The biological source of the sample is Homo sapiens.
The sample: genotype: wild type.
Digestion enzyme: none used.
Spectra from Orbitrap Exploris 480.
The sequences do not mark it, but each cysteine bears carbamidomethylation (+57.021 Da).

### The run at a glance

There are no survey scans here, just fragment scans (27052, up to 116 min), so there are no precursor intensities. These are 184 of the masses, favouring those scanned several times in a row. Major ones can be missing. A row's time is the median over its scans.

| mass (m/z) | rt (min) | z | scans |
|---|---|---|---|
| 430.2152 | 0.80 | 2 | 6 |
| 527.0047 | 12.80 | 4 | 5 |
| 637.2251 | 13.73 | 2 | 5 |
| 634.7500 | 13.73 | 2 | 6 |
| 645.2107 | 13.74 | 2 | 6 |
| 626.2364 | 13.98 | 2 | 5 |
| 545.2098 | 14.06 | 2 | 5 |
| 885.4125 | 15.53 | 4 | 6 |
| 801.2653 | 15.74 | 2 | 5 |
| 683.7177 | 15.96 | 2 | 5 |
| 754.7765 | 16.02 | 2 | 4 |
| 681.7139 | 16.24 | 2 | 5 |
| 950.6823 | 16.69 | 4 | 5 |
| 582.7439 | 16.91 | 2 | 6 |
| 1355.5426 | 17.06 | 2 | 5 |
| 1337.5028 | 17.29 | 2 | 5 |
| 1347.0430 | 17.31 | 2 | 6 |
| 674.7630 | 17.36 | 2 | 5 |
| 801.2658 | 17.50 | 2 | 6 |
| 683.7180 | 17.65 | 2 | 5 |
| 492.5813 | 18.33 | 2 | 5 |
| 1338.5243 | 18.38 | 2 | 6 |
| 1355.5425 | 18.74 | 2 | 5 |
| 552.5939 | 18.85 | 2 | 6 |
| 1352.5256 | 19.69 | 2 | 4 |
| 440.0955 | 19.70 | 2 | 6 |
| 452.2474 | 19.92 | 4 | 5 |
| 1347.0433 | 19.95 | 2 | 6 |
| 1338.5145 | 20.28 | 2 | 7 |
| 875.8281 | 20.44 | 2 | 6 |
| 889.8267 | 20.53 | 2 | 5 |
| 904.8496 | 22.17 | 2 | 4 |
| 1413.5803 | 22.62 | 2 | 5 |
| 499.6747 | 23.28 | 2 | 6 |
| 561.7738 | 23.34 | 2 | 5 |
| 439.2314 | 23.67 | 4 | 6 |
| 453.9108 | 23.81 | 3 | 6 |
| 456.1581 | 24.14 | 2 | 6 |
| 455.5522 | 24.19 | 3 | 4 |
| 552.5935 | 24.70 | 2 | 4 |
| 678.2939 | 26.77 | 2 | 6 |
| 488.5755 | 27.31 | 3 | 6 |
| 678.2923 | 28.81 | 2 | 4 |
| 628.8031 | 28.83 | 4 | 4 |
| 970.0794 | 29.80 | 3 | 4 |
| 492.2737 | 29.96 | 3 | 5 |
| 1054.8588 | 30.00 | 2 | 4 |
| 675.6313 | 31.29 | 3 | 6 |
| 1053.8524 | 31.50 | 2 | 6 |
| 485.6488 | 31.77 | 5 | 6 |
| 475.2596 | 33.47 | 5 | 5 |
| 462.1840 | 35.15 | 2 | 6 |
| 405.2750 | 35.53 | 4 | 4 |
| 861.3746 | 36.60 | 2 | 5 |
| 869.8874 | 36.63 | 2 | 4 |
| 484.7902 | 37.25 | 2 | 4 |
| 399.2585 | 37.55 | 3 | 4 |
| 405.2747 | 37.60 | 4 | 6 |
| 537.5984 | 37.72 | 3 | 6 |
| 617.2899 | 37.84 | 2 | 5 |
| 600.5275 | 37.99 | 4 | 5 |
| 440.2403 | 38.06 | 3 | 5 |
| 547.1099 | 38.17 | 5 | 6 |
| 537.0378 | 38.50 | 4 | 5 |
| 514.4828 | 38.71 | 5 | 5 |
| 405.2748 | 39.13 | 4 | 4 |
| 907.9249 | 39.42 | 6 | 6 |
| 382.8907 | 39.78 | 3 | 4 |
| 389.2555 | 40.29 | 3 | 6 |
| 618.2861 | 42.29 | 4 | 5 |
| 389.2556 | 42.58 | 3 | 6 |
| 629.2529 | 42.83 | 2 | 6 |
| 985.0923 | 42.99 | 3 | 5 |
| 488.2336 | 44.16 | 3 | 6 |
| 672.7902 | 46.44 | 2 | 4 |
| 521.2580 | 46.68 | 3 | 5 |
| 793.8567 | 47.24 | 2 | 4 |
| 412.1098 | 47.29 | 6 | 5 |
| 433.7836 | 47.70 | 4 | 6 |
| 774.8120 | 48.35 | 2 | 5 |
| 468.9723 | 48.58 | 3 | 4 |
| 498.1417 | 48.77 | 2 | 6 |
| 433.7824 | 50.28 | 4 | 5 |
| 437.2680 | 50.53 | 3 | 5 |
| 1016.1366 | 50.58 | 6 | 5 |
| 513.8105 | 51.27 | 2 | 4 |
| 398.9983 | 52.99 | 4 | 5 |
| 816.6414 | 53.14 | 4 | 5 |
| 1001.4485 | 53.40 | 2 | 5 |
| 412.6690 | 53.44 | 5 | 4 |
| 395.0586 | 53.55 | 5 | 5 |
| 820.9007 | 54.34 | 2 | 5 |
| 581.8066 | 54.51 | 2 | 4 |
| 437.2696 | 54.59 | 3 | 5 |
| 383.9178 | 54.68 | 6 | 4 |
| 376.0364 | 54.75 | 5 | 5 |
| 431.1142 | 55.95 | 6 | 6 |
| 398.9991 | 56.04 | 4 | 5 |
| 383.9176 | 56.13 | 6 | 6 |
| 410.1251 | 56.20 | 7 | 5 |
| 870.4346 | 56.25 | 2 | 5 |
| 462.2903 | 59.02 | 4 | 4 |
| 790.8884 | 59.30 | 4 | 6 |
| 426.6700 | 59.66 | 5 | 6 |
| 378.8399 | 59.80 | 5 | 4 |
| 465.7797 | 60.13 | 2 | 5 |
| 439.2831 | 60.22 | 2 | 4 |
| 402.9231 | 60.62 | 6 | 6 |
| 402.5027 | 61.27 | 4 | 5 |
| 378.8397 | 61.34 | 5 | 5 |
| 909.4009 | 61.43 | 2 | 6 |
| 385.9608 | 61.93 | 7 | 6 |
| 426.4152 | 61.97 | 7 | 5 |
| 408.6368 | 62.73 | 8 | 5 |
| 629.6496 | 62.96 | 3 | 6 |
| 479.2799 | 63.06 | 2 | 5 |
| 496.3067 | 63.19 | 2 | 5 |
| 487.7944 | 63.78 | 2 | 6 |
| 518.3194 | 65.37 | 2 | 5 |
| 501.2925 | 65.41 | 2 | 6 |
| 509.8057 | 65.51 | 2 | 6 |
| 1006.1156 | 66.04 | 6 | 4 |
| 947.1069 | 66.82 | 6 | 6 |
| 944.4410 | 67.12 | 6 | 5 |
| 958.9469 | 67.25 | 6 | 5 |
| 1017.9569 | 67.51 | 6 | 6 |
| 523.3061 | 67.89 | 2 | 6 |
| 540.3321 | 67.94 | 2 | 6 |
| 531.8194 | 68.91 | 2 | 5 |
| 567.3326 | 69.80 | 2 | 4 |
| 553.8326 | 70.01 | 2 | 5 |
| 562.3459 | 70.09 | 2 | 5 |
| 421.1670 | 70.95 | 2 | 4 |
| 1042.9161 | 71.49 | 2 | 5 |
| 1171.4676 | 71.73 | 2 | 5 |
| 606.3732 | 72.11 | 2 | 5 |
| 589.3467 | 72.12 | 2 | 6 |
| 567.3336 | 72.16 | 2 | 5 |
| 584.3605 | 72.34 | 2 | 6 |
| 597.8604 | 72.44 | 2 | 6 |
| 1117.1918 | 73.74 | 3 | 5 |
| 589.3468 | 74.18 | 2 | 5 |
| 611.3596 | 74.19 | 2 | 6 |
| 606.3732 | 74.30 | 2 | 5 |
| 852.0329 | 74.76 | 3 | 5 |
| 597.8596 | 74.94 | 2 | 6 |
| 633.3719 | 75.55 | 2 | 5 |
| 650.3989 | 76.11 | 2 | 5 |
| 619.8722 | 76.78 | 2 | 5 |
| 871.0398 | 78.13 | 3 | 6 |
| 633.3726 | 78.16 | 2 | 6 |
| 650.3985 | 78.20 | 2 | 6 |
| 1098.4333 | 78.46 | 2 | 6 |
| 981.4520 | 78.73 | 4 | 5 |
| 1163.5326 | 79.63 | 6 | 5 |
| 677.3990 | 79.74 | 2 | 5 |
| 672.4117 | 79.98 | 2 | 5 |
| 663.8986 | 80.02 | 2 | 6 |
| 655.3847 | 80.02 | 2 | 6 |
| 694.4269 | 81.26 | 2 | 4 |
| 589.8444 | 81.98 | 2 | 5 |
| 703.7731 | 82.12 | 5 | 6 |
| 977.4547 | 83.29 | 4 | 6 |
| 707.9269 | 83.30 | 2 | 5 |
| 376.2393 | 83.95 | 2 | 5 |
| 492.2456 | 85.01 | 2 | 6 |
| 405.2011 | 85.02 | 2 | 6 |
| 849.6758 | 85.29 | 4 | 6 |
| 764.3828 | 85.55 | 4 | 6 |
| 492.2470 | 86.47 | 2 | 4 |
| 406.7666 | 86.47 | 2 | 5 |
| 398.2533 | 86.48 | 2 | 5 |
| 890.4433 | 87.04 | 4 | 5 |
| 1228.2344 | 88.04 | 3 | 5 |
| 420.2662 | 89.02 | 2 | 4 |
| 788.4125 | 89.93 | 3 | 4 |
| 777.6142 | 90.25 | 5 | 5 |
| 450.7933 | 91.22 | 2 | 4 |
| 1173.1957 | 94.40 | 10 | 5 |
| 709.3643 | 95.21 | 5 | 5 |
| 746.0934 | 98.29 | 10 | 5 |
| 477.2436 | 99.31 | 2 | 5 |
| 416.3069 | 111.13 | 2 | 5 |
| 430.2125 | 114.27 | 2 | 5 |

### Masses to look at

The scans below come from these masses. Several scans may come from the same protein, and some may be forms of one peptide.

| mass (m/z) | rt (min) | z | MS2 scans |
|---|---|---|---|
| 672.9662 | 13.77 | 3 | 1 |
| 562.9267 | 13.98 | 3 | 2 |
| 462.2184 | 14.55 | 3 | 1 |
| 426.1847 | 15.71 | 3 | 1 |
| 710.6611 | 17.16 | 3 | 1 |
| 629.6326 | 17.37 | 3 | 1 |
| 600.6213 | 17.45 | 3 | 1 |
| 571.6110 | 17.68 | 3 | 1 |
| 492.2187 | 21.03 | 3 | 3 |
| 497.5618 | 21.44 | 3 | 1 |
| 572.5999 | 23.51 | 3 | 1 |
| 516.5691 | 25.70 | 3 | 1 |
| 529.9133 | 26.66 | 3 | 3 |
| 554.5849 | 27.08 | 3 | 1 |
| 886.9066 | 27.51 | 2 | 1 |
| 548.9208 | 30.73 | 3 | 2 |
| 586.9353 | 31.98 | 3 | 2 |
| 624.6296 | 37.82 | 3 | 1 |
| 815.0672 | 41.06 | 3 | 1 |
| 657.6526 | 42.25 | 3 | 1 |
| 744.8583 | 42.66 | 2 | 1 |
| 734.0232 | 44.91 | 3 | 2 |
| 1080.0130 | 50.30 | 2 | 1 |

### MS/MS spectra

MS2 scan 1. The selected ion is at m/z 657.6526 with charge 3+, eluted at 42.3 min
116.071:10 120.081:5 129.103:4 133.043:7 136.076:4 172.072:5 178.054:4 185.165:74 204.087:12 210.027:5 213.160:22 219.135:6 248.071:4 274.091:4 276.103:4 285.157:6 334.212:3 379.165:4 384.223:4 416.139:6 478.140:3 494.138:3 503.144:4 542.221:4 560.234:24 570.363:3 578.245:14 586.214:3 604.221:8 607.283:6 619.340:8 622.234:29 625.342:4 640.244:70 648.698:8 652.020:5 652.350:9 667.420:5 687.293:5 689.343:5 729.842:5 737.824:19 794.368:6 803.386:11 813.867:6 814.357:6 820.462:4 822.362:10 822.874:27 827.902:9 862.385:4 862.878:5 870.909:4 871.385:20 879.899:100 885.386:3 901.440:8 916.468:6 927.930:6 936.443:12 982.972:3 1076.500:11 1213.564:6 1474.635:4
Peak assignments: y1 116.071, imm C(cam) 133.043, internal NG 172.072, a2 185.165, b2 213.160, internal SC 248.071, y2 276.103, internal ING 285.157, b4 384.223, y10^2 607.283, y11^2 687.293, y6 689.343, y12^2 737.824, y13^2 794.368, y7 803.386, y14-18^2 813.867, y14-17^2 814.357, y14^2 822.874, y15-17^2 871.385, y15^2 879.899, y8 916.468, y16-17^2 927.930, y16^2 936.443, y9 1076.500, y10 1213.564, y12 1474.635
Call: VINGITCHCINGRLSCP
P(correct): 99%

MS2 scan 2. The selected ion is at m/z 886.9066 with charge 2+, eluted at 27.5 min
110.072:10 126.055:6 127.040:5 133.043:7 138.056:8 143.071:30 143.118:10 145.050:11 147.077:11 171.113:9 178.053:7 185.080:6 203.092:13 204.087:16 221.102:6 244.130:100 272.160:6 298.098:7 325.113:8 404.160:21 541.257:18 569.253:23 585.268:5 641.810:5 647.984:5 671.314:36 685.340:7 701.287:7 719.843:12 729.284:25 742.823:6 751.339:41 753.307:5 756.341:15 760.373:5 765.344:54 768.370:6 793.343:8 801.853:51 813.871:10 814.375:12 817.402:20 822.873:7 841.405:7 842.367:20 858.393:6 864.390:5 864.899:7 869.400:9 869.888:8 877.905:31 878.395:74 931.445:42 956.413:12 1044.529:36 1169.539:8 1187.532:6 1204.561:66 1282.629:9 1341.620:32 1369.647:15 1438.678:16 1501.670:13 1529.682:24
Peak assignments: imm H 110.072, imm C(cam) 133.043, a2 143.118, y1 147.077, b2 171.113, y2 244.130, b3 272.160, internal CH 298.098, y3 404.160, a5 541.257, b5 569.253, b10^2 585.268, b11^2 641.810, y11^2 671.314, a6 701.287, b6 729.284, y12-17^2 742.823, b13-18^2 756.341, y6 760.373, b13^2 765.344, y13-17^2 793.343, y13^2 801.853, b14^2 813.871, a7 814.375, y7 817.402, b7 842.367, y14^2 858.393, p-18^2 877.905, p-17^2 878.395, y8 931.445, b8 956.413, y9 1044.529, b10 1169.539, y10-17 1187.532, y10 1204.561, b11 1282.629, y11 1341.620, b12 1369.647, b13 1529.682
Call: GITCHCINGRLSCPQ
P(correct): 99%

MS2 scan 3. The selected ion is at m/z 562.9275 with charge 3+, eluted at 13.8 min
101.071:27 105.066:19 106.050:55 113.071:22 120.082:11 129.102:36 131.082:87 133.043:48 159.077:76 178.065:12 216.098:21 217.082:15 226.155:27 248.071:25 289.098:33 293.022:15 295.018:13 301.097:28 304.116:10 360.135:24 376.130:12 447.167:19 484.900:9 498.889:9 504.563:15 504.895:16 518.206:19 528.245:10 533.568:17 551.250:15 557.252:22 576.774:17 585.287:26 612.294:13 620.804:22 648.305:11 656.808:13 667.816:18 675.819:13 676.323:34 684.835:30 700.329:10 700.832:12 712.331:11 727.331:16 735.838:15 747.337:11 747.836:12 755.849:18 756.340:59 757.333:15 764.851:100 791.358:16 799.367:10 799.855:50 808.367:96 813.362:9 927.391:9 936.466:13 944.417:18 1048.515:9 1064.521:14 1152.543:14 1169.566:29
Peak assignments: imm Q 101.071, y1 106.050, imm F 120.082, a2 131.082, imm C(cam) 133.043, b2 159.077, y2-18 216.098, y2-17 217.082, internal PK 226.155, internal SC 248.071, internal CQ 289.098, b3-18 301.097, y3-17 304.116, internal CQA 360.135, internal SCQ 376.130, b4 447.167, b5 518.206, y9-17^2 528.245, p-17^3 557.252, y10-17^2 576.774, y10^2 585.287, y11-17^2 612.294, y11^2 620.804, y12-17^2 676.323, y12^2 684.835, b13^2 727.331, y13-18^2 755.849, y13-17^2 756.340, y13^2 764.851, b14^2 791.358, y14-18^2 799.367, y14-17^2 799.855, y14^2 808.367, y8-17 927.391, y8 944.417, y10-17 1152.543, y10 1169.566
Call: ASCQAPKTFKSCSQS
P(correct): 99%

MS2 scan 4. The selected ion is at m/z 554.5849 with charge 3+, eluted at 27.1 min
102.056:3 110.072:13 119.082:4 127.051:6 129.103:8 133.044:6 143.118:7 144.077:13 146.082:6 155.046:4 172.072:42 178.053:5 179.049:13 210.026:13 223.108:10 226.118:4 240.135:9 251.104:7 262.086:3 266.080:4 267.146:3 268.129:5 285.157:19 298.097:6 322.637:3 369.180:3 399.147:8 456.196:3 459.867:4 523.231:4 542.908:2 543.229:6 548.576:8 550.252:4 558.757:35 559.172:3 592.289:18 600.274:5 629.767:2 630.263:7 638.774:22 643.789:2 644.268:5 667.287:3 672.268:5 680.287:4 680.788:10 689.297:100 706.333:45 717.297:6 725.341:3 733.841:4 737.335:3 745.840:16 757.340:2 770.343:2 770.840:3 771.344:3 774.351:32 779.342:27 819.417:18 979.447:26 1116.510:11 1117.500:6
Peak assignments: imm H 110.072, imm C(cam) 133.044, a2 144.077, b2-17 155.046, b2 172.072, y1 179.049, internal TC 262.086, y2 266.080, b3-18 267.146, b3-17 268.129, b3 285.157, internal CH 298.097, b4-17 369.180, internal TCH 399.147, y11^3 459.867, p-18^3 548.576, y9^2 558.757, y5 592.289, y10-18^2 629.767, y10-17^2 630.263, y10^2 638.774, y11-18^2 680.287, y11-17^2 680.788, y11^2 689.297, y6 706.333, b13-17^2 733.841, y12^2 745.840, y13^2 774.351, y7 819.417, y8 979.447, y9 1116.510
Call: NGITCHCINGRLSC
P(correct): 99%

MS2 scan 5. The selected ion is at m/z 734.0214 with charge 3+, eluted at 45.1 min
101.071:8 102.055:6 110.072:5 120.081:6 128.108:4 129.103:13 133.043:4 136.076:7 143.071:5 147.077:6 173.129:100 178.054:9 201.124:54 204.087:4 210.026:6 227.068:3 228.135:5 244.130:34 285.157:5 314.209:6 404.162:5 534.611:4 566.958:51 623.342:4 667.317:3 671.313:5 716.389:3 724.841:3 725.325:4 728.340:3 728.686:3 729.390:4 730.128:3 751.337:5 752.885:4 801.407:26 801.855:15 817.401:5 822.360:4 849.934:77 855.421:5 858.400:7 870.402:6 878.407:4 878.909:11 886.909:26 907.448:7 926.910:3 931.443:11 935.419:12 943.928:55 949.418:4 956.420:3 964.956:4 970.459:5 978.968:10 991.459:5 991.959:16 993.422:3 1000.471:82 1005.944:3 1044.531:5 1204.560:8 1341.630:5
Relative to scan 2, the neutral mass is about 427.24 Da heavier. The peaks in common include that scan's y7, y8, y9, y10, y11, y11^2, y13^2 and y14^2. Moved by the same mass, divided by the ion's charge: that scan's b13^2 to 978.968 (b17^2 here).
Peak assignments: imm Q 101.071, imm H 110.072, imm C(cam) 133.043, y1 147.077, a2 173.129, b2 201.124, internal IN 228.135, y2 244.130, internal ING 285.157, b3 314.209, y3 404.162, y17^3 667.317, y11^2 671.313, p-17^3 728.340, y13^2 801.855, y7 817.401, y14^2 858.400, y15^2 886.909, y8 931.443, y16-17^2 935.419, y16^2 943.928, b17-17^2 970.459, b17^2 978.968, y17-18^2 991.459, y17-17^2 991.959, y17^2 1000.471, y9 1044.531, y10 1204.560, y11 1341.630
Call: TVINGITCHCINGRLSCPQ
P(correct): 99%

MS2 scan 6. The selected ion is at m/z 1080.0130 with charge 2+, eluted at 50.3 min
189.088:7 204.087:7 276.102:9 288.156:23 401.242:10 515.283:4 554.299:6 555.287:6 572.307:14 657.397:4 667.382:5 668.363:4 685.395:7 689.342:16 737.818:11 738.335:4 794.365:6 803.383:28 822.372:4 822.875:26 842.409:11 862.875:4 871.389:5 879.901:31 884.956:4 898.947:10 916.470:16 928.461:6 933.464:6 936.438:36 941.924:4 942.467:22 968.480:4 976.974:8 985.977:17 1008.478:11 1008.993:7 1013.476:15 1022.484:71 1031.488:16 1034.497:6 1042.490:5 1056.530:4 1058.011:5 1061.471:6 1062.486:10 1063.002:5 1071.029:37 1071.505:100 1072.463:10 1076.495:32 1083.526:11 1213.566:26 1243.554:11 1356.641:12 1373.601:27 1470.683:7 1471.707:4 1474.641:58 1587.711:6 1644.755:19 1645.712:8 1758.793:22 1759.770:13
Compared with scan 1, this peptide measures about 188.08 Da heavier. The peaks in common include that scan's y9, y10, y12, y12^2, y13^2, y14^2, y15^2 and y16^2. Shifted by that mass: that scan's b2 to 401.242 (b4 here), b4 to 572.307 (b6 here).
Peak assignments: b2 189.088, y2 276.102, b3 288.156, b4 401.242, b5 515.283, b6-18 554.299, b6 572.307, a7 657.397, b7-18 667.382, b7-17 668.363, b7 685.395, y6 689.342, y12^2 737.818, y13^2 794.365, y7 803.383, y14^2 822.875, b15^2 842.409, y15-17^2 871.389, y15^2 879.901, b16^2 898.947, y8 916.470, b9-18 928.461, b17-18^2 933.464, y16^2 936.438, b17^2 942.467, y17-18^2 976.974, y17^2 985.977, b18-18^2 1013.476, b18^2 1022.484, p-17^2 1071.505, y9 1076.495, b10 1083.526, y10 1213.566, b11 1243.554, b12 1356.641, y11 1373.601, b13 1470.683, y12 1474.641, y13 1587.711, y14 1644.755, y15 1758.793
Call: STVINGITCHCINGRLSCP
P(correct): 99%

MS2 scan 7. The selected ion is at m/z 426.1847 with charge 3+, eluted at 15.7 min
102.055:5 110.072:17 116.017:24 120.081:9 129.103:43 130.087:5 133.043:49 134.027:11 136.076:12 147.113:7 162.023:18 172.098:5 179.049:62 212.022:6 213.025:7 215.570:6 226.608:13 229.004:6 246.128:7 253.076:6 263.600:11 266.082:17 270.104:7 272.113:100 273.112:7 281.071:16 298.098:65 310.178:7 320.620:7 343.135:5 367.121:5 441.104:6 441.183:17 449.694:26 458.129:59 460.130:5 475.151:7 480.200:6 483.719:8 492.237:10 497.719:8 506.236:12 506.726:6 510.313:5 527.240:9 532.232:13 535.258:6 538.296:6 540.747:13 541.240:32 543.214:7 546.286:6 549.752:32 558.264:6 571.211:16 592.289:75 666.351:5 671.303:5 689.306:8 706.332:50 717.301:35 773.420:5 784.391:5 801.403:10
Relative to scan 4, this peptide measures about 385.20 Da lighter. The peaks in common include scan 4's y1, y2, y5 and y6.
Peak assignments: imm H 110.072, a1 133.043, y1 179.049, y2 266.082, a2 270.104, b2 298.098, b5^2 343.135, b7-17^2 441.183, b7^2 449.694, b3 458.129, b8-17^2 497.719, b8^2 506.236, b9-18^2 540.747, b9-17^2 541.240, a4 543.214, b9^2 549.752, b4 571.211, y5 592.289, y6-17 689.306, y6 706.332, y7-18 801.403
Call: CHCINGRLSC
P(correct): 99%

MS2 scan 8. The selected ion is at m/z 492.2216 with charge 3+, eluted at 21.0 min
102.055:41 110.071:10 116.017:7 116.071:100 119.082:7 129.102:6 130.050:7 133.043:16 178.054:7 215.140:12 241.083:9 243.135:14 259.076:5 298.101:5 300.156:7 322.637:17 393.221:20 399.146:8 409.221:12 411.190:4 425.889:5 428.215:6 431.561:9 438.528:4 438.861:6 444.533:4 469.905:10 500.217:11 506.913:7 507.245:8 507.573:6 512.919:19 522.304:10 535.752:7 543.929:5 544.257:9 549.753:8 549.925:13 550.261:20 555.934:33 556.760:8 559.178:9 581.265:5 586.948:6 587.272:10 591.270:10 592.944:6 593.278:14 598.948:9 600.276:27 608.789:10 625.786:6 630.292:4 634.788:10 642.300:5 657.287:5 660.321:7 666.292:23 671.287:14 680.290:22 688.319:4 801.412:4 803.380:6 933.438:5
Compared with scan 6, the neutral mass is about 684.37 Da lighter. Shared peaks include that scan's y7. Shifted by that mass, divided by the ion's charge: that scan's b11 to 559.178 (b4 here), b15^2 to 500.217 (b8^2 here), b16^2 to 556.760 (b9^2 here), b17^2 to 600.276 (b10^2 here), b18^2 to 680.290 (b11^2 here).
Peak assignments: imm H 110.071, y1 116.071, imm C(cam) 133.043, b3 399.146, b8^2 500.217, b9^2 556.760, b4 559.178, b10-18^2 591.270, b10^2 600.276, b11-18^2 671.287, b11^2 680.290, y7 803.380
Call: TCHCINGRLSCP
P(correct): 90%

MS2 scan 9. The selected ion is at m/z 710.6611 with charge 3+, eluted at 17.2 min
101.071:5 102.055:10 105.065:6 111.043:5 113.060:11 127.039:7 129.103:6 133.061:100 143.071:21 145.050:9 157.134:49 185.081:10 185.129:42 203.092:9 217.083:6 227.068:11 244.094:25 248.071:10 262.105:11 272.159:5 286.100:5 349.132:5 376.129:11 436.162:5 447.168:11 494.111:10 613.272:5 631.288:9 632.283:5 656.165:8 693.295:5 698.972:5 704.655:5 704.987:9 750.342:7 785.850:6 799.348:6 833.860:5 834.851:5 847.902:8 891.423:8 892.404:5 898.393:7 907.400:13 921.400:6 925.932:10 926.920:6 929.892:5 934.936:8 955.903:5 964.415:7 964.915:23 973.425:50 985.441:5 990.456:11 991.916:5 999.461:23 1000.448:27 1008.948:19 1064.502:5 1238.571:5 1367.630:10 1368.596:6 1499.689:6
Peak assignments: imm Q 101.071, imm E 102.055, y1 133.061, a2 157.134, b2 185.129, internal SE 217.083, y2-18 244.094, internal SC 248.071, y2 262.105, b3 272.159, y3 349.132, internal SCQ 376.129, y4 436.162, internal ASCQ 447.168, b6-18 613.272, b6 631.288, y12-17^2 693.295, p-18^3 704.655, p-17^3 704.987, y13^2 750.342, y14^2 785.850, b15^2 847.902, b16^2 891.423, y16-17^2 921.400, b17-18^2 925.932, y16^2 929.892, b17^2 934.936, y17-18^2 964.415, y17-17^2 964.915, y17^2 973.425, b18-18^2 990.456, b18^2 999.461, y18-17^2 1000.448, y18^2 1008.948, y13 1499.689
Call: LASCQAPKTFKSCSQSSEN
P(correct): 99%

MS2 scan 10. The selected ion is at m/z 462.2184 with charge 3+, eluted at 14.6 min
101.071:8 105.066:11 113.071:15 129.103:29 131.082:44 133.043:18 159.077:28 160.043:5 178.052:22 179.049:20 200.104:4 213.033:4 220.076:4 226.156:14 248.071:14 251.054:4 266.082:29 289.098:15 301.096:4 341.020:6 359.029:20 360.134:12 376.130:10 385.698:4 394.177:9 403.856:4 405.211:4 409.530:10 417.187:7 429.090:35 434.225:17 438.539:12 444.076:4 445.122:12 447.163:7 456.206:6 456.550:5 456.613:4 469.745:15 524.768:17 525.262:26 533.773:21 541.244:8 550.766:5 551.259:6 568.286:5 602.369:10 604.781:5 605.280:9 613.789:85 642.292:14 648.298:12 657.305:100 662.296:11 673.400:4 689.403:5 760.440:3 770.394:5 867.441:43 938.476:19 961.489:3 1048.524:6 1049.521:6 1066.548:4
Against scan 3, the neutral mass is about 302.13 Da lighter. The peaks in common include that scan's b2 and b4. Shifted by that mass, divided by the ion's charge: scan 3's y8 to 642.292 (y5 here), y10 to 867.441 (y7 here), y10^2 to 434.225 (y7^2 here), y11^2 to 469.745 (y8^2 here), y12^2 to 533.773 (y9^2 here).
Peak assignments: imm Q 101.071, a2 131.082, imm C(cam) 133.043, b2 159.077, y1 179.049, internal QA 200.104, internal PK 226.156, y2-18 248.071, y2 266.082, internal CQ 289.098, b3-18 301.096, internal CQA 360.134, internal SCQ 376.130, y6^2 385.698, y3 394.177, y10^3 409.530, y7^2 434.225, y11^3 438.539, b4 447.163, y8^2 469.745, y9-18^2 524.768, y9-17^2 525.262, y9^2 533.773, y4 541.244, internal PKTFK 602.369, y10-18^2 604.781, y10-17^2 605.280, y10^2 613.789, y5 642.292, y11-18^2 648.298, y11^2 657.305, internal PKTFKS 689.403, y6 770.394, y7 867.441, y8 938.476, y9-18 1048.524, y9-17 1049.521, y9 1066.548
Call: ASCQAPKTFKSC
P(correct): 99%

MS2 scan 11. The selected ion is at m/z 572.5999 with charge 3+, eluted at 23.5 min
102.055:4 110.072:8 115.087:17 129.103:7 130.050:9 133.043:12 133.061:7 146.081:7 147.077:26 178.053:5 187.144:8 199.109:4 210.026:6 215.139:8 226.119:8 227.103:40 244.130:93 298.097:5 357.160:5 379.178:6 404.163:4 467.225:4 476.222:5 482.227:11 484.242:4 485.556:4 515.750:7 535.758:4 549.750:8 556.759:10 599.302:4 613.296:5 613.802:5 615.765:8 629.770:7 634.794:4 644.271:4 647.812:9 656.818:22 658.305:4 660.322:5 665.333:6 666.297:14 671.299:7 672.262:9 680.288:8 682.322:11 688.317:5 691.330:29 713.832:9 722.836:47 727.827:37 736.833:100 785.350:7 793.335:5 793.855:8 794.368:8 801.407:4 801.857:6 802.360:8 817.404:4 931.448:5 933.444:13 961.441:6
Relative to scan 2, this peptide measures about 57.02 Da lighter. Shared peaks include that scan's y1, y2, y3, y7, y8 and y13^2. Shifted by that mass, divided by the ion's charge: that scan's b3 to 215.139 (b2 here), b6 to 672.262 (b5 here), b7 to 785.350 (b6 here), b10^2 to 556.759 (b9^2 here), b11^2 to 613.296 (b10^2 here).
Peak assignments: imm H 110.072, y1-17 130.050, imm C(cam) 133.043, y1 147.077, a2 187.144, b2 215.139, y2-18 226.119, y2-17 227.103, y2 244.130, internal CH 298.097, b3-18 357.160, y3 404.163, b9^2 556.759, b10^2 613.296, b10^2 13C 613.802, a5 644.271, b11-18^2 647.812, b11^2 656.818, b5 672.262, b12-18^2 727.827, b12^2 736.833, b6 785.350, y13-17^2 793.335, y13^2 801.857, y13^2 13C 802.360, y7 817.404, y8 931.448
Call: ITCHCINGRLSCPQ
P(correct): 99%

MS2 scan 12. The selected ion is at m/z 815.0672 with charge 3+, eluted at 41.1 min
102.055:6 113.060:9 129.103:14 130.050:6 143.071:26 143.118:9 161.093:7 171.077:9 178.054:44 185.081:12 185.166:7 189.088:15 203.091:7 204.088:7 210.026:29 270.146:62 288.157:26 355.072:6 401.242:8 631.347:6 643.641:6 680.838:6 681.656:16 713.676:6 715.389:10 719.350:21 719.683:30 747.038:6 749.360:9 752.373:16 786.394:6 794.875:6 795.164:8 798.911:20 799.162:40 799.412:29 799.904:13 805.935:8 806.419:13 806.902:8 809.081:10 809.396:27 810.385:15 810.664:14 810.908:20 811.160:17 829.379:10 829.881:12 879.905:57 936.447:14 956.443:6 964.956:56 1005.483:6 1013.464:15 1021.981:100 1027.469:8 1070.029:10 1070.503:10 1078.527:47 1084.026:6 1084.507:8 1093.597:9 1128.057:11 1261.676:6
Compared with scan 6, this peptide measures about 284.17 Da heavier. Shared peaks include scan 6's b2, b3 and b4. Shifted by that mass, divided by the ion's charge: that scan's y12^2 to 879.905 (y14^2 here), y13^2 to 936.447 (y15^2 here), y14^2 to 964.956 (y16^2 here), y15^2 to 1021.981 (y17^2 here), y16^2 to 1078.527 (y18^2 here).
Peak assignments: a2 161.093, b2-18 171.077, b2 189.088, b3-18 270.146, b3 288.157, b4 401.242, y11^2 680.838, y18^3 719.350, y18^3 13C 719.683, y12^2 749.360, y19^3 752.373, p-17^3 809.396, y13^2 829.379, y13^2 13C 829.881, y14^2 879.905, y15^2 936.447, y16-17^2 956.443, y16^2 964.956, y17^2 1021.981, y18^2 1078.527, y19^2 1128.057
Call: STVINGITCHCINGRLSCPQR
P(correct): 90%

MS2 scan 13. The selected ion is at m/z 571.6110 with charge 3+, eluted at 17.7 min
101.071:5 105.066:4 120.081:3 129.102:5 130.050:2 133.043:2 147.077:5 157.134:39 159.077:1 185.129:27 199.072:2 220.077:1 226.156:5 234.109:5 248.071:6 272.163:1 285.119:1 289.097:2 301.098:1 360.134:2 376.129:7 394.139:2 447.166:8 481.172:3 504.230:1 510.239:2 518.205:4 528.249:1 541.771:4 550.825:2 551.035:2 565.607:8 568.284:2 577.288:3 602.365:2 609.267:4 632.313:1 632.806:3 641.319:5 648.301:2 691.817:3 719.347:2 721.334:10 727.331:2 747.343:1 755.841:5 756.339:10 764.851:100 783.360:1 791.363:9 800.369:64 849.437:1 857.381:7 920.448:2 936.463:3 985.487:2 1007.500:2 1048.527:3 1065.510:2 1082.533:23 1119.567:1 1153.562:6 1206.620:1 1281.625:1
Relative to scan 9, this peptide measures about 417.15 Da lighter. Recurring here: scan 9's b2 and b3. Shifted by that mass, divided by the ion's charge: scan 9's y13 to 1082.533 (y9 here), y13^2 to 541.771 (y9^2 here), y14^2 to 577.288 (y10^2 here), y16^2 to 721.334 (y12^2 here), y17^2 to 764.851 (y13^2 here).
Peak assignments: imm Q 101.071, imm F 120.081, y1-17 130.050, imm C(cam) 133.043, y1 147.077, a2 157.134, internal AS 159.077, b2 185.129, internal SC-28 220.077, internal PK 226.156, y2 234.109, internal SC 248.071, b3 272.163, internal CQ 289.097, internal CQA 360.134, y3-18 376.129, y3 394.139, internal ASCQ 447.166, y4 481.172, y13^3 510.239, y9^2 541.771, p-18^3 565.607, y10-18^2 568.284, y10^2 577.288, internal PKTFK 602.365, y5 609.267, y11-18^2 632.313, y11-17^2 632.806, y11^2 641.319, y12^2 721.334, y13-18^2 755.841, y6 756.339, y13^2 764.851, y14-18^2 791.363, y14^2 800.369, y7 857.381, y8 985.487, y9-17 1065.510, y9 1082.533, y10 1153.562, y11 1281.625
Call: LASCQAPKTFKSCSQ
P(correct): 99%

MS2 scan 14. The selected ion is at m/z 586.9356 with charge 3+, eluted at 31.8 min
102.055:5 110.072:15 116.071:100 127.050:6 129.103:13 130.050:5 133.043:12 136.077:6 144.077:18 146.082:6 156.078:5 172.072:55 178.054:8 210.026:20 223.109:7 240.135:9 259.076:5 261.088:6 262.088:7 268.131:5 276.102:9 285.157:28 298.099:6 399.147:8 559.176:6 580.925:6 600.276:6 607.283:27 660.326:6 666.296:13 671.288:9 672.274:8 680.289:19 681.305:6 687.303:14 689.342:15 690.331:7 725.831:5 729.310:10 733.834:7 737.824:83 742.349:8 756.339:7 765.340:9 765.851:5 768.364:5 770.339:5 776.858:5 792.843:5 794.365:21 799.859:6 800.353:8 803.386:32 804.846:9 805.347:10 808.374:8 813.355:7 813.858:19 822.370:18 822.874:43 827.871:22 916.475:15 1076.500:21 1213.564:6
Compared with scan 4, the neutral mass is about 97.05 Da heavier. The peaks in common include scan 4's b2 and b3. Moved by the same mass: scan 4's y1 to 276.102 (y2 here), y5 to 689.342 (y6 here), y6 to 803.386 (y7 here), y7 to 916.475 (y8 here), y8 to 1076.500 (y9 here).
Peak assignments: imm H 110.072, y1 116.071, imm C(cam) 133.043, a2 144.077, b2 172.072, internal TC 262.088, b3-17 268.131, y2 276.102, b3 285.157, internal CH 298.099, internal TCH 399.147, internal TCHC 559.176, y10^2 607.283, y11^2 687.303, y6 689.342, y12-17^2 729.310, b13-17^2 733.834, y12^2 737.824, b13^2 742.349, y13^2 794.365, y7 803.386, b14-18^2 813.355, b14-17^2 813.858, b14^2 822.370, y14^2 822.874, y8 916.475, y9 1076.500, y10 1213.564
Call: NGITCHCINGRLSCP
P(correct): 99%

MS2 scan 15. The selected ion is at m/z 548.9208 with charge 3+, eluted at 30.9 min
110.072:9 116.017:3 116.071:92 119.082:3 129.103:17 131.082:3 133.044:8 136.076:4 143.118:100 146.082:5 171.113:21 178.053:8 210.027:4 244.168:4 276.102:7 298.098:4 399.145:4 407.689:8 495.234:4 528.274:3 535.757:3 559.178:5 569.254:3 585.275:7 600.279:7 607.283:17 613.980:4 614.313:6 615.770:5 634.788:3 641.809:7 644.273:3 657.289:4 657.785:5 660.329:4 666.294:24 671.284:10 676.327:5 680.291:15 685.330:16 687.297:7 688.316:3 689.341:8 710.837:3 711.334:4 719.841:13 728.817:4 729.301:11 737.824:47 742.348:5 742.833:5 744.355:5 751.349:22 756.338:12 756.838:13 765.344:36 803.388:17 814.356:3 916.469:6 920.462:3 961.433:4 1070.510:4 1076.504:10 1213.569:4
Compared with scan 14, the neutral mass is about 114.04 Da lighter. Recurring here: scan 14's y6, y7, y8, y9, y10, y10^2, y11^2 and y12^2. Shifted by that mass, divided by the ion's charge: scan 14's b3 to 171.113 (b2 here), b13^2 to 685.330 (b12^2 here), b14^2 to 765.344 (b13^2 here).
Peak assignments: imm H 110.072, y1 116.071, imm C(cam) 133.044, a2 143.118, b2 171.113, a3 244.168, y2 276.102, internal CH 298.098, internal TCH 399.145, internal TCHC 559.178, b5 569.254, b10^2 585.275, y10^2 607.283, y5-18 614.313, b11^2 641.809, b12-18^2 676.327, b12^2 685.330, y11^2 687.297, y6 689.341, y12-18^2 728.817, y12-17^2 729.301, y12^2 737.824, b13-18^2 756.338, b13-17^2 756.838, b13^2 765.344, y7 803.388, y8 916.469, y9 1076.504, y10 1213.569
Call: GITCHCINGRLSCP
P(correct): 99%

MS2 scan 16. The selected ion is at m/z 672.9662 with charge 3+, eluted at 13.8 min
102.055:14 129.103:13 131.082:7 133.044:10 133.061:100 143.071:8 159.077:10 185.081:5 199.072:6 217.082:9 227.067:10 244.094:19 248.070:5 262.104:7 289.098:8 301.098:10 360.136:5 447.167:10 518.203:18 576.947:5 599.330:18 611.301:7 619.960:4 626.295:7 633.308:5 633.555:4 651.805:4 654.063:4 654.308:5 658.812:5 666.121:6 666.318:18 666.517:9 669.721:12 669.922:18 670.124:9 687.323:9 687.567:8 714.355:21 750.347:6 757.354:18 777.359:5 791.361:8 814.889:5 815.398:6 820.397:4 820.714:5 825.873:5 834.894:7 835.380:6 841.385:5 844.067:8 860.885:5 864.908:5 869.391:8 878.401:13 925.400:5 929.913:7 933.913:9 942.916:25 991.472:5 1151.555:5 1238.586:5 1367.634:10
Relative to scan 9, the neutral mass is about 113.08 Da lighter. Recurring here: that scan's y1, y2, y13^2 and y16^2. Shifted by that mass, divided by the ion's charge: that scan's b3 to 159.077 (b2 here), b6 to 518.203 (b5 here), b15^2 to 791.361 (b14^2 here), b17^2 to 878.401 (b16^2 here), b18^2 to 942.916 (b17^2 here).
Peak assignments: imm E 102.055, a2 131.082, imm C(cam) 133.044, y1 133.061, b2 159.077, internal SE-18 199.072, internal SE 217.082, y2-18 244.094, internal SC 248.070, y2 262.104, internal CQ 289.098, b3-18 301.098, internal CQA 360.136, b4 447.167, b5 518.203, y13^2 750.347, b14^2 791.361, b15-18^2 825.873, y15-17^2 841.385, b16-18^2 869.391, b16^2 878.401, y16^2 929.913, b17-18^2 933.913, b17^2 942.916, b9 991.472
Call: ASCQAPKTFKSCSQSSEN
P(correct): 90%

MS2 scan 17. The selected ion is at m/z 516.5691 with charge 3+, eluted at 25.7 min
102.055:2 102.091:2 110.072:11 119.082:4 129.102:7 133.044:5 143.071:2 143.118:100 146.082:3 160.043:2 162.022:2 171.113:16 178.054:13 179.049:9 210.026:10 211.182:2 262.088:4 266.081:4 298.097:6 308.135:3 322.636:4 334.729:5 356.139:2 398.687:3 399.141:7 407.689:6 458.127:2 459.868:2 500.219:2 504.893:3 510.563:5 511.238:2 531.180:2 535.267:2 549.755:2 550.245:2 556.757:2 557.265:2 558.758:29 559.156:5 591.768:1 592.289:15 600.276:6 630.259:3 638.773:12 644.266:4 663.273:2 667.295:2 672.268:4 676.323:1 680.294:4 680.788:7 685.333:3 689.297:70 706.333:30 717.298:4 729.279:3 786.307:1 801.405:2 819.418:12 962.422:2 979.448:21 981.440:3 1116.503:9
Compared with scan 15, the neutral mass is about 97.06 Da lighter. Shared peaks include that scan's b2 and b12^2. Moved by the same mass: scan 15's y2 to 179.049 (y1 here), y6 to 592.289 (y5 here), y7 to 706.333 (y6 here), y8 to 819.418 (y7 here), y9 to 979.448 (y8 here).
Peak assignments: imm H 110.072, imm C(cam) 133.044, a2 143.118, b2 171.113, y1 179.049, internal TC 262.088, y2 266.081, internal CH 298.097, b6-18^2 356.139, internal CHC 458.127, y11^3 459.868, p-18^3 510.563, y4 535.267, y9-18^2 549.755, y9-17^2 550.245, y9^2 558.758, y5 592.289, y10-17^2 630.259, y10^2 638.773, b12-18^2 676.323, y11-18^2 680.294, y11-17^2 680.788, b12^2 685.333, y11^2 689.297, y6 706.333, b6 729.279, y7-18 801.405, y7 819.418, y8-17 962.422, y8 979.448, y9 1116.503
Call: GITCHCINGRLSC
P(correct): 99%

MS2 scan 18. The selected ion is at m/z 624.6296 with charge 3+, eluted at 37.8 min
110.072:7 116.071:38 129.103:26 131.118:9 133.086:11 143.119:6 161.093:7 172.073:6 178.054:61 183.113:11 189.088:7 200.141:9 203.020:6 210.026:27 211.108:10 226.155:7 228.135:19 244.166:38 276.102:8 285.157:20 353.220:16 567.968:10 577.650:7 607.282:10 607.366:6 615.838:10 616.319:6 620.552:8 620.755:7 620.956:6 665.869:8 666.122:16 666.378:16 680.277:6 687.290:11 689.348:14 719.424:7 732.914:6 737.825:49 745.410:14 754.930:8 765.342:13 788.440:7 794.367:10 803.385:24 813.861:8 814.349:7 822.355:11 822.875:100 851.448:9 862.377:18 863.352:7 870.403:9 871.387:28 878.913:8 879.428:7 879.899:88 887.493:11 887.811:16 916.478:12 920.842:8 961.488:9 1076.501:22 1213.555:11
Against scan 1, the neutral mass is about 99.07 Da lighter. The peaks in common include scan 1's y8, y9, y10, y10^2, y12^2, y13^2, y14^2 and y15^2. Moved by the same mass: that scan's b4 to 285.157 (b3 here).
Peak assignments: imm H 110.072, y1 116.071, internal NG 172.073, a2 200.141, b2-17 211.108, b2 228.135, y2 276.102, b3 285.157, y10^2 607.282, y6 689.348, y12^2 737.825, y13^2 794.367, y7 803.385, y14^2 822.875, b15-17^2 870.403, y15-17^2 871.387, b15^2 878.913, y15^2 879.899, y8 916.478, y9 1076.501, y10 1213.555
Call: INGITCHCINGRLSCP
P(correct): 99%

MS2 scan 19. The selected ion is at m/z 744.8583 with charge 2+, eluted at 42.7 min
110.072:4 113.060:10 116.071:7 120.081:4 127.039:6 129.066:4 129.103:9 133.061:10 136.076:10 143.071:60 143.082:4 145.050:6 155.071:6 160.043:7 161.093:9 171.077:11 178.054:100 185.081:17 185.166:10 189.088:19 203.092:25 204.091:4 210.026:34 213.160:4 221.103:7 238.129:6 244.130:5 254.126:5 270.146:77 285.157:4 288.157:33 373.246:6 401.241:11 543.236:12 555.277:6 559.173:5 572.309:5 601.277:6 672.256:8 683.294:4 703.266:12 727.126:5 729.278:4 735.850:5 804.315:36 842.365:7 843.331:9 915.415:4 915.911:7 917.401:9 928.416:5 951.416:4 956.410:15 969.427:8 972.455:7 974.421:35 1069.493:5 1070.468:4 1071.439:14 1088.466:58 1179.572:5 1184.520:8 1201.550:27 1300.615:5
Relative to scan 6, this peptide measures about 670.31 Da lighter. Shared peaks include scan 6's b2, b3, b4 and b6. Moved by the same mass, divided by the ion's charge: that scan's y12 to 804.315 (y6 here), y13 to 917.401 (y7 here), y15 to 1088.466 (y9 here), y16^2 to 601.277 (y10^2 here).
Peak assignments: imm H 110.072, y1 133.061, a2 161.093, b2-18 171.077, internal VI-28 185.166, b2 189.088, internal VI 213.160, b3-18 270.146, internal ING 285.157, b3 288.157, a4 373.246, b4 401.241, y4 543.236, b6-17 555.277, internal TCHC 559.173, b6 572.309, y10^2 601.277, y5 703.266, p-18^2 735.850, y6 804.315, y7 917.401, y8-18 956.410, y8 974.421, y9-17 1071.439, y9 1088.466, y10-17 1184.520, y10 1201.550, y11 1300.615
Call: STVINGITCHCIN
P(correct): 90%

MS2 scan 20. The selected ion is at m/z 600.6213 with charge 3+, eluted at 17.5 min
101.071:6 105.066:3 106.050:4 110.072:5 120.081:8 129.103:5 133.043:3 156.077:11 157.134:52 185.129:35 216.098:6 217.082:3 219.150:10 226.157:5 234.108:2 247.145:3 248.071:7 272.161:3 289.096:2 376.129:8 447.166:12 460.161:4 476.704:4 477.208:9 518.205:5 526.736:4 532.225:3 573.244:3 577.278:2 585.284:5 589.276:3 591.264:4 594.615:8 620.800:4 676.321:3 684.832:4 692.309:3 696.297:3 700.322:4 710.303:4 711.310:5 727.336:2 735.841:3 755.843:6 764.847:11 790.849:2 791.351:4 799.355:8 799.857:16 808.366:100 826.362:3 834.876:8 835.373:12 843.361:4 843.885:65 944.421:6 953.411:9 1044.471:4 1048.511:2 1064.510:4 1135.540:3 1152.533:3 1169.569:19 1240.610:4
Relative to scan 13, this peptide measures about 87.03 Da heavier. Recurring here: scan 13's b2 and b3. Shifted by that mass: scan 13's y1 to 234.108 (y2 here), y5 to 696.297 (y6 here), y6 to 843.361 (y7 here), y7 to 944.421 (y8 here), y9 to 1169.569 (y10 here).
Peak assignments: imm Q 101.071, y1 106.050, imm F 120.081, imm C(cam) 133.043, a2 157.134, b2 185.129, y2-18 216.098, y2-17 217.082, internal PK 226.157, y2 234.108, internal SC 248.071, b3 272.161, internal CQ 289.096, internal SCQ 376.129, internal ASCQ 447.166, y10^2 585.284, p-18^3 594.615, y11^2 620.800, y12-17^2 676.321, y12^2 684.832, y6 696.297, b7-17 711.310, y13-18^2 755.843, y13^2 764.847, y14-18^2 799.355, y14-17^2 799.857, y14^2 808.366, y15-18^2 834.876, y15-17^2 835.373, y7 843.361, y15^2 843.885, y8 944.421, y10-17 1152.533, y10 1169.569, y11 1240.610
Call: LASCQAPKTFKSCSQS
P(correct): 99%

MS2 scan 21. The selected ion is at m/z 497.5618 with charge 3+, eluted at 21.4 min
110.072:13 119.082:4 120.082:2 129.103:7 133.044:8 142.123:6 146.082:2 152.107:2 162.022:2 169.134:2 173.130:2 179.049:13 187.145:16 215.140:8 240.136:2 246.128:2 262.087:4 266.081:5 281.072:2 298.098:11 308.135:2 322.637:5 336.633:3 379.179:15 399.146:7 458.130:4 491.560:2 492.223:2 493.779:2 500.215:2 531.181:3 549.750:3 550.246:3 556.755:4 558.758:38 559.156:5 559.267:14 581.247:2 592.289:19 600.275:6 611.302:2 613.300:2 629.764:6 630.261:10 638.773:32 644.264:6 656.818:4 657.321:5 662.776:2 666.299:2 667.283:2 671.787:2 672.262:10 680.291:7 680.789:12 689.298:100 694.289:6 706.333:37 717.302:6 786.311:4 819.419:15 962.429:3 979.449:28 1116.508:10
Compared with scan 17, this peptide measures about 57.02 Da lighter. The peaks in common include scan 17's y5, y6, y7, y8, y9, y9^2, y10^2 and y11^2. Moved by the same mass, divided by the ion's charge: that scan's b6 to 672.262 (b5 here), b12^2 to 656.818 (b11^2 here).
Peak assignments: imm H 110.072, imm C(cam) 133.044, y1 179.049, a2 187.145, b2 215.140, internal TC 262.087, y2 266.081, internal CH 298.098, b5^2 336.633, internal TCH 399.146, internal CHC 458.130, p-18^3 491.560, y9-18^2 549.750, y9-17^2 550.246, b9^2 556.755, y9^2 558.758, y5 592.289, b10^2 613.300, y10-18^2 629.764, y10-17^2 630.261, y10^2 638.773, a5 644.264, b11^2 656.818, b11^2 13C 657.321, b5 672.262, y11-18^2 680.291, y11-17^2 680.789, y11^2 689.298, y6 706.333, y7 819.419, y8-17 962.429, y8 979.449, y9 1116.508
Call: ITCHCINGRLSC
P(correct): 99%

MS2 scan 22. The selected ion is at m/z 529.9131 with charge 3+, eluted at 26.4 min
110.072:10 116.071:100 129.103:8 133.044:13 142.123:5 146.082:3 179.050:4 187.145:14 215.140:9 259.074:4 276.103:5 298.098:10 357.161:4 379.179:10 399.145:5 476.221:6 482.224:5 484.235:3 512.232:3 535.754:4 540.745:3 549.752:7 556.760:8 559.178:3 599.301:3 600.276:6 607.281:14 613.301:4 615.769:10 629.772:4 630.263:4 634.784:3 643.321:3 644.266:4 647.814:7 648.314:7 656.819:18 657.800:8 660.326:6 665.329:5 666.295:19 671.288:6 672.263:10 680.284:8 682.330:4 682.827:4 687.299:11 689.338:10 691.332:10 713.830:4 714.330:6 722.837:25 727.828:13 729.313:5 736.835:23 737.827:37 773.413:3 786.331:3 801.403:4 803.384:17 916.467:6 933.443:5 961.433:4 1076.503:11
Compared with scan 15, the neutral mass is about 57.02 Da lighter. Shared peaks include that scan's y2, y6, y7, y8, y9, y10^2, y11^2 and y12^2. Shifted by that mass, divided by the ion's charge: that scan's b5 to 512.232 (b4 here), b10^2 to 556.760 (b9^2 here), b11^2 to 613.301 (b10^2 here), b12^2 to 656.819 (b11^2 here), b13^2 to 736.835 (b12^2 here).
Peak assignments: imm H 110.072, y1 116.071, imm C(cam) 133.044, a2 187.145, b2 215.140, y2 276.103, internal CH 298.098, b3-18 357.161, internal TCH 399.145, y4 476.221, a4 484.235, b4 512.232, b9^2 556.760, internal TCHC 559.178, y10^2 607.281, b10^2 613.301, a5 644.266, b11-18^2 647.814, b11-17^2 648.314, b11^2 656.819, b5 672.263, y11^2 687.299, y6 689.338, b12-18^2 727.828, y12-17^2 729.313, b12^2 736.835, y12^2 737.827, y7 803.384, y8 916.467, y9 1076.503
Call: ITCHCINGRLSCP
P(correct): 99%

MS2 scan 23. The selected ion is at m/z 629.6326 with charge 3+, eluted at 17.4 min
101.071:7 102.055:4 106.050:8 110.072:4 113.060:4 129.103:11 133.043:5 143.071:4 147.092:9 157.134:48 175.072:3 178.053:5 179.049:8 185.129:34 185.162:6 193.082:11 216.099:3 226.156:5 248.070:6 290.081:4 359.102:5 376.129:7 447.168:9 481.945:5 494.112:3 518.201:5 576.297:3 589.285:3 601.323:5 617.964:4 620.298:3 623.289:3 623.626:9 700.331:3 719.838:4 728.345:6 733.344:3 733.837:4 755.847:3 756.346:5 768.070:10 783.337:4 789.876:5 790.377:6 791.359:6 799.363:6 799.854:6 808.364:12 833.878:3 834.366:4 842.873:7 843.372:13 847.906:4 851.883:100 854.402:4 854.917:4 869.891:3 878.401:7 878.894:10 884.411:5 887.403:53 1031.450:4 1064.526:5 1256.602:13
Compared with scan 20, the neutral mass is about 87.03 Da heavier. Shared peaks include that scan's b2 and y1. Shifted by that mass, divided by the ion's charge: scan 20's y6 to 783.337 (y7 here), y8 to 1031.450 (y9 here), y10 to 1256.602 (y11 here), y13^2 to 808.364 (y14^2 here), y14^2 to 851.883 (y15^2 here).
Peak assignments: imm Q 101.071, y1 106.050, imm C(cam) 133.043, a2 157.134, y2-18 175.072, b2 185.129, y2 193.082, internal SQ 216.099, internal PK 226.156, internal SC 248.070, internal SCQ 376.129, internal ASCQ 447.168, p-18^3 623.626, y13-17^2 719.838, b7 728.345, y7 783.337, y14-18^2 799.363, y14-17^2 799.854, y14^2 808.364, y15-18^2 842.873, y15-17^2 843.372, b15^2 847.906, y15^2 851.883, y16-18^2 878.401, y16-17^2 878.894, y16^2 887.403, y9 1031.450, y11 1256.602
Call: LASCQAPKTFKSCSQSS
P(correct): 99%

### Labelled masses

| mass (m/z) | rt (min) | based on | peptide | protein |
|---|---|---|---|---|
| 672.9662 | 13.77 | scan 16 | ASCQAPKTFKSCSQSSEN | MUC6 |
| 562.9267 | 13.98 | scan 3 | ASCQAPKTFKSCSQS | MUC6 |
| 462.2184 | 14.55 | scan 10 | ASCQAPKTFKSC | MUC6 |
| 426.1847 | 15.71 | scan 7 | CHCINGRLSC | MUC6 |
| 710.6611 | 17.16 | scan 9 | LASCQAPKTFKSCSQSSEN | MUC6 |
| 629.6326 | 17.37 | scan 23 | LASCQAPKTFKSCSQSS | MUC6 |
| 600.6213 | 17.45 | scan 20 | LASCQAPKTFKSCSQS | MUC6 |
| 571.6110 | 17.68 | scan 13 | LASCQAPKTFKSCSQ | MUC6 |
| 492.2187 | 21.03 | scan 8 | TCHCINGRLSCP | MUC6 |
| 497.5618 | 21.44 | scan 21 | ITCHCINGRLSC | MUC6 |
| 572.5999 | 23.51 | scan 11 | ITCHCINGRLSCPQ | MUC6 |
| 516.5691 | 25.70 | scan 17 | GITCHCINGRLSC | MUC6 |
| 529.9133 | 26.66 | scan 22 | ITCHCINGRLSCP | MUC6 |
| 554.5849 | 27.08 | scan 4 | NGITCHCINGRLSC | MUC6 |
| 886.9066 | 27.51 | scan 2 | GITCHCINGRLSCPQ | MUC6 |
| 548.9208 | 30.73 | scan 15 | GITCHCINGRLSCP | MUC6 |
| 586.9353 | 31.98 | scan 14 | NGITCHCINGRLSCP | MUC6 |
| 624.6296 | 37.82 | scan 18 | INGITCHCINGRLSCP | MUC6 |
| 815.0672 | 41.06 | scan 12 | STVINGITCHCINGRLSCPQR | MUC6 |
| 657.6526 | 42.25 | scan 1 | VINGITCHCINGRLSCP | MUC6 |
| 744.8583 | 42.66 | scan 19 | STVINGITCHCIN | MUC6 |
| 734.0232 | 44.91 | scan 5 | TVINGITCHCINGRLSCPQ | MUC6 |
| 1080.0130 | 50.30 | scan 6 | STVINGITCHCINGRLSCP | MUC6 |

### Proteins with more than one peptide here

- Scans 1, 2, 3, 4, 5, 6, 7, 8, 9, 10, 11, 12, 13, 14, 15, 16, 17, 18, 19, 20, 21, 22 and 23: 23 peptides of Mucin-6 (MUC6, Q6W4X9). These scans cover residues 736-756 and 761-779 of its 2439 residues.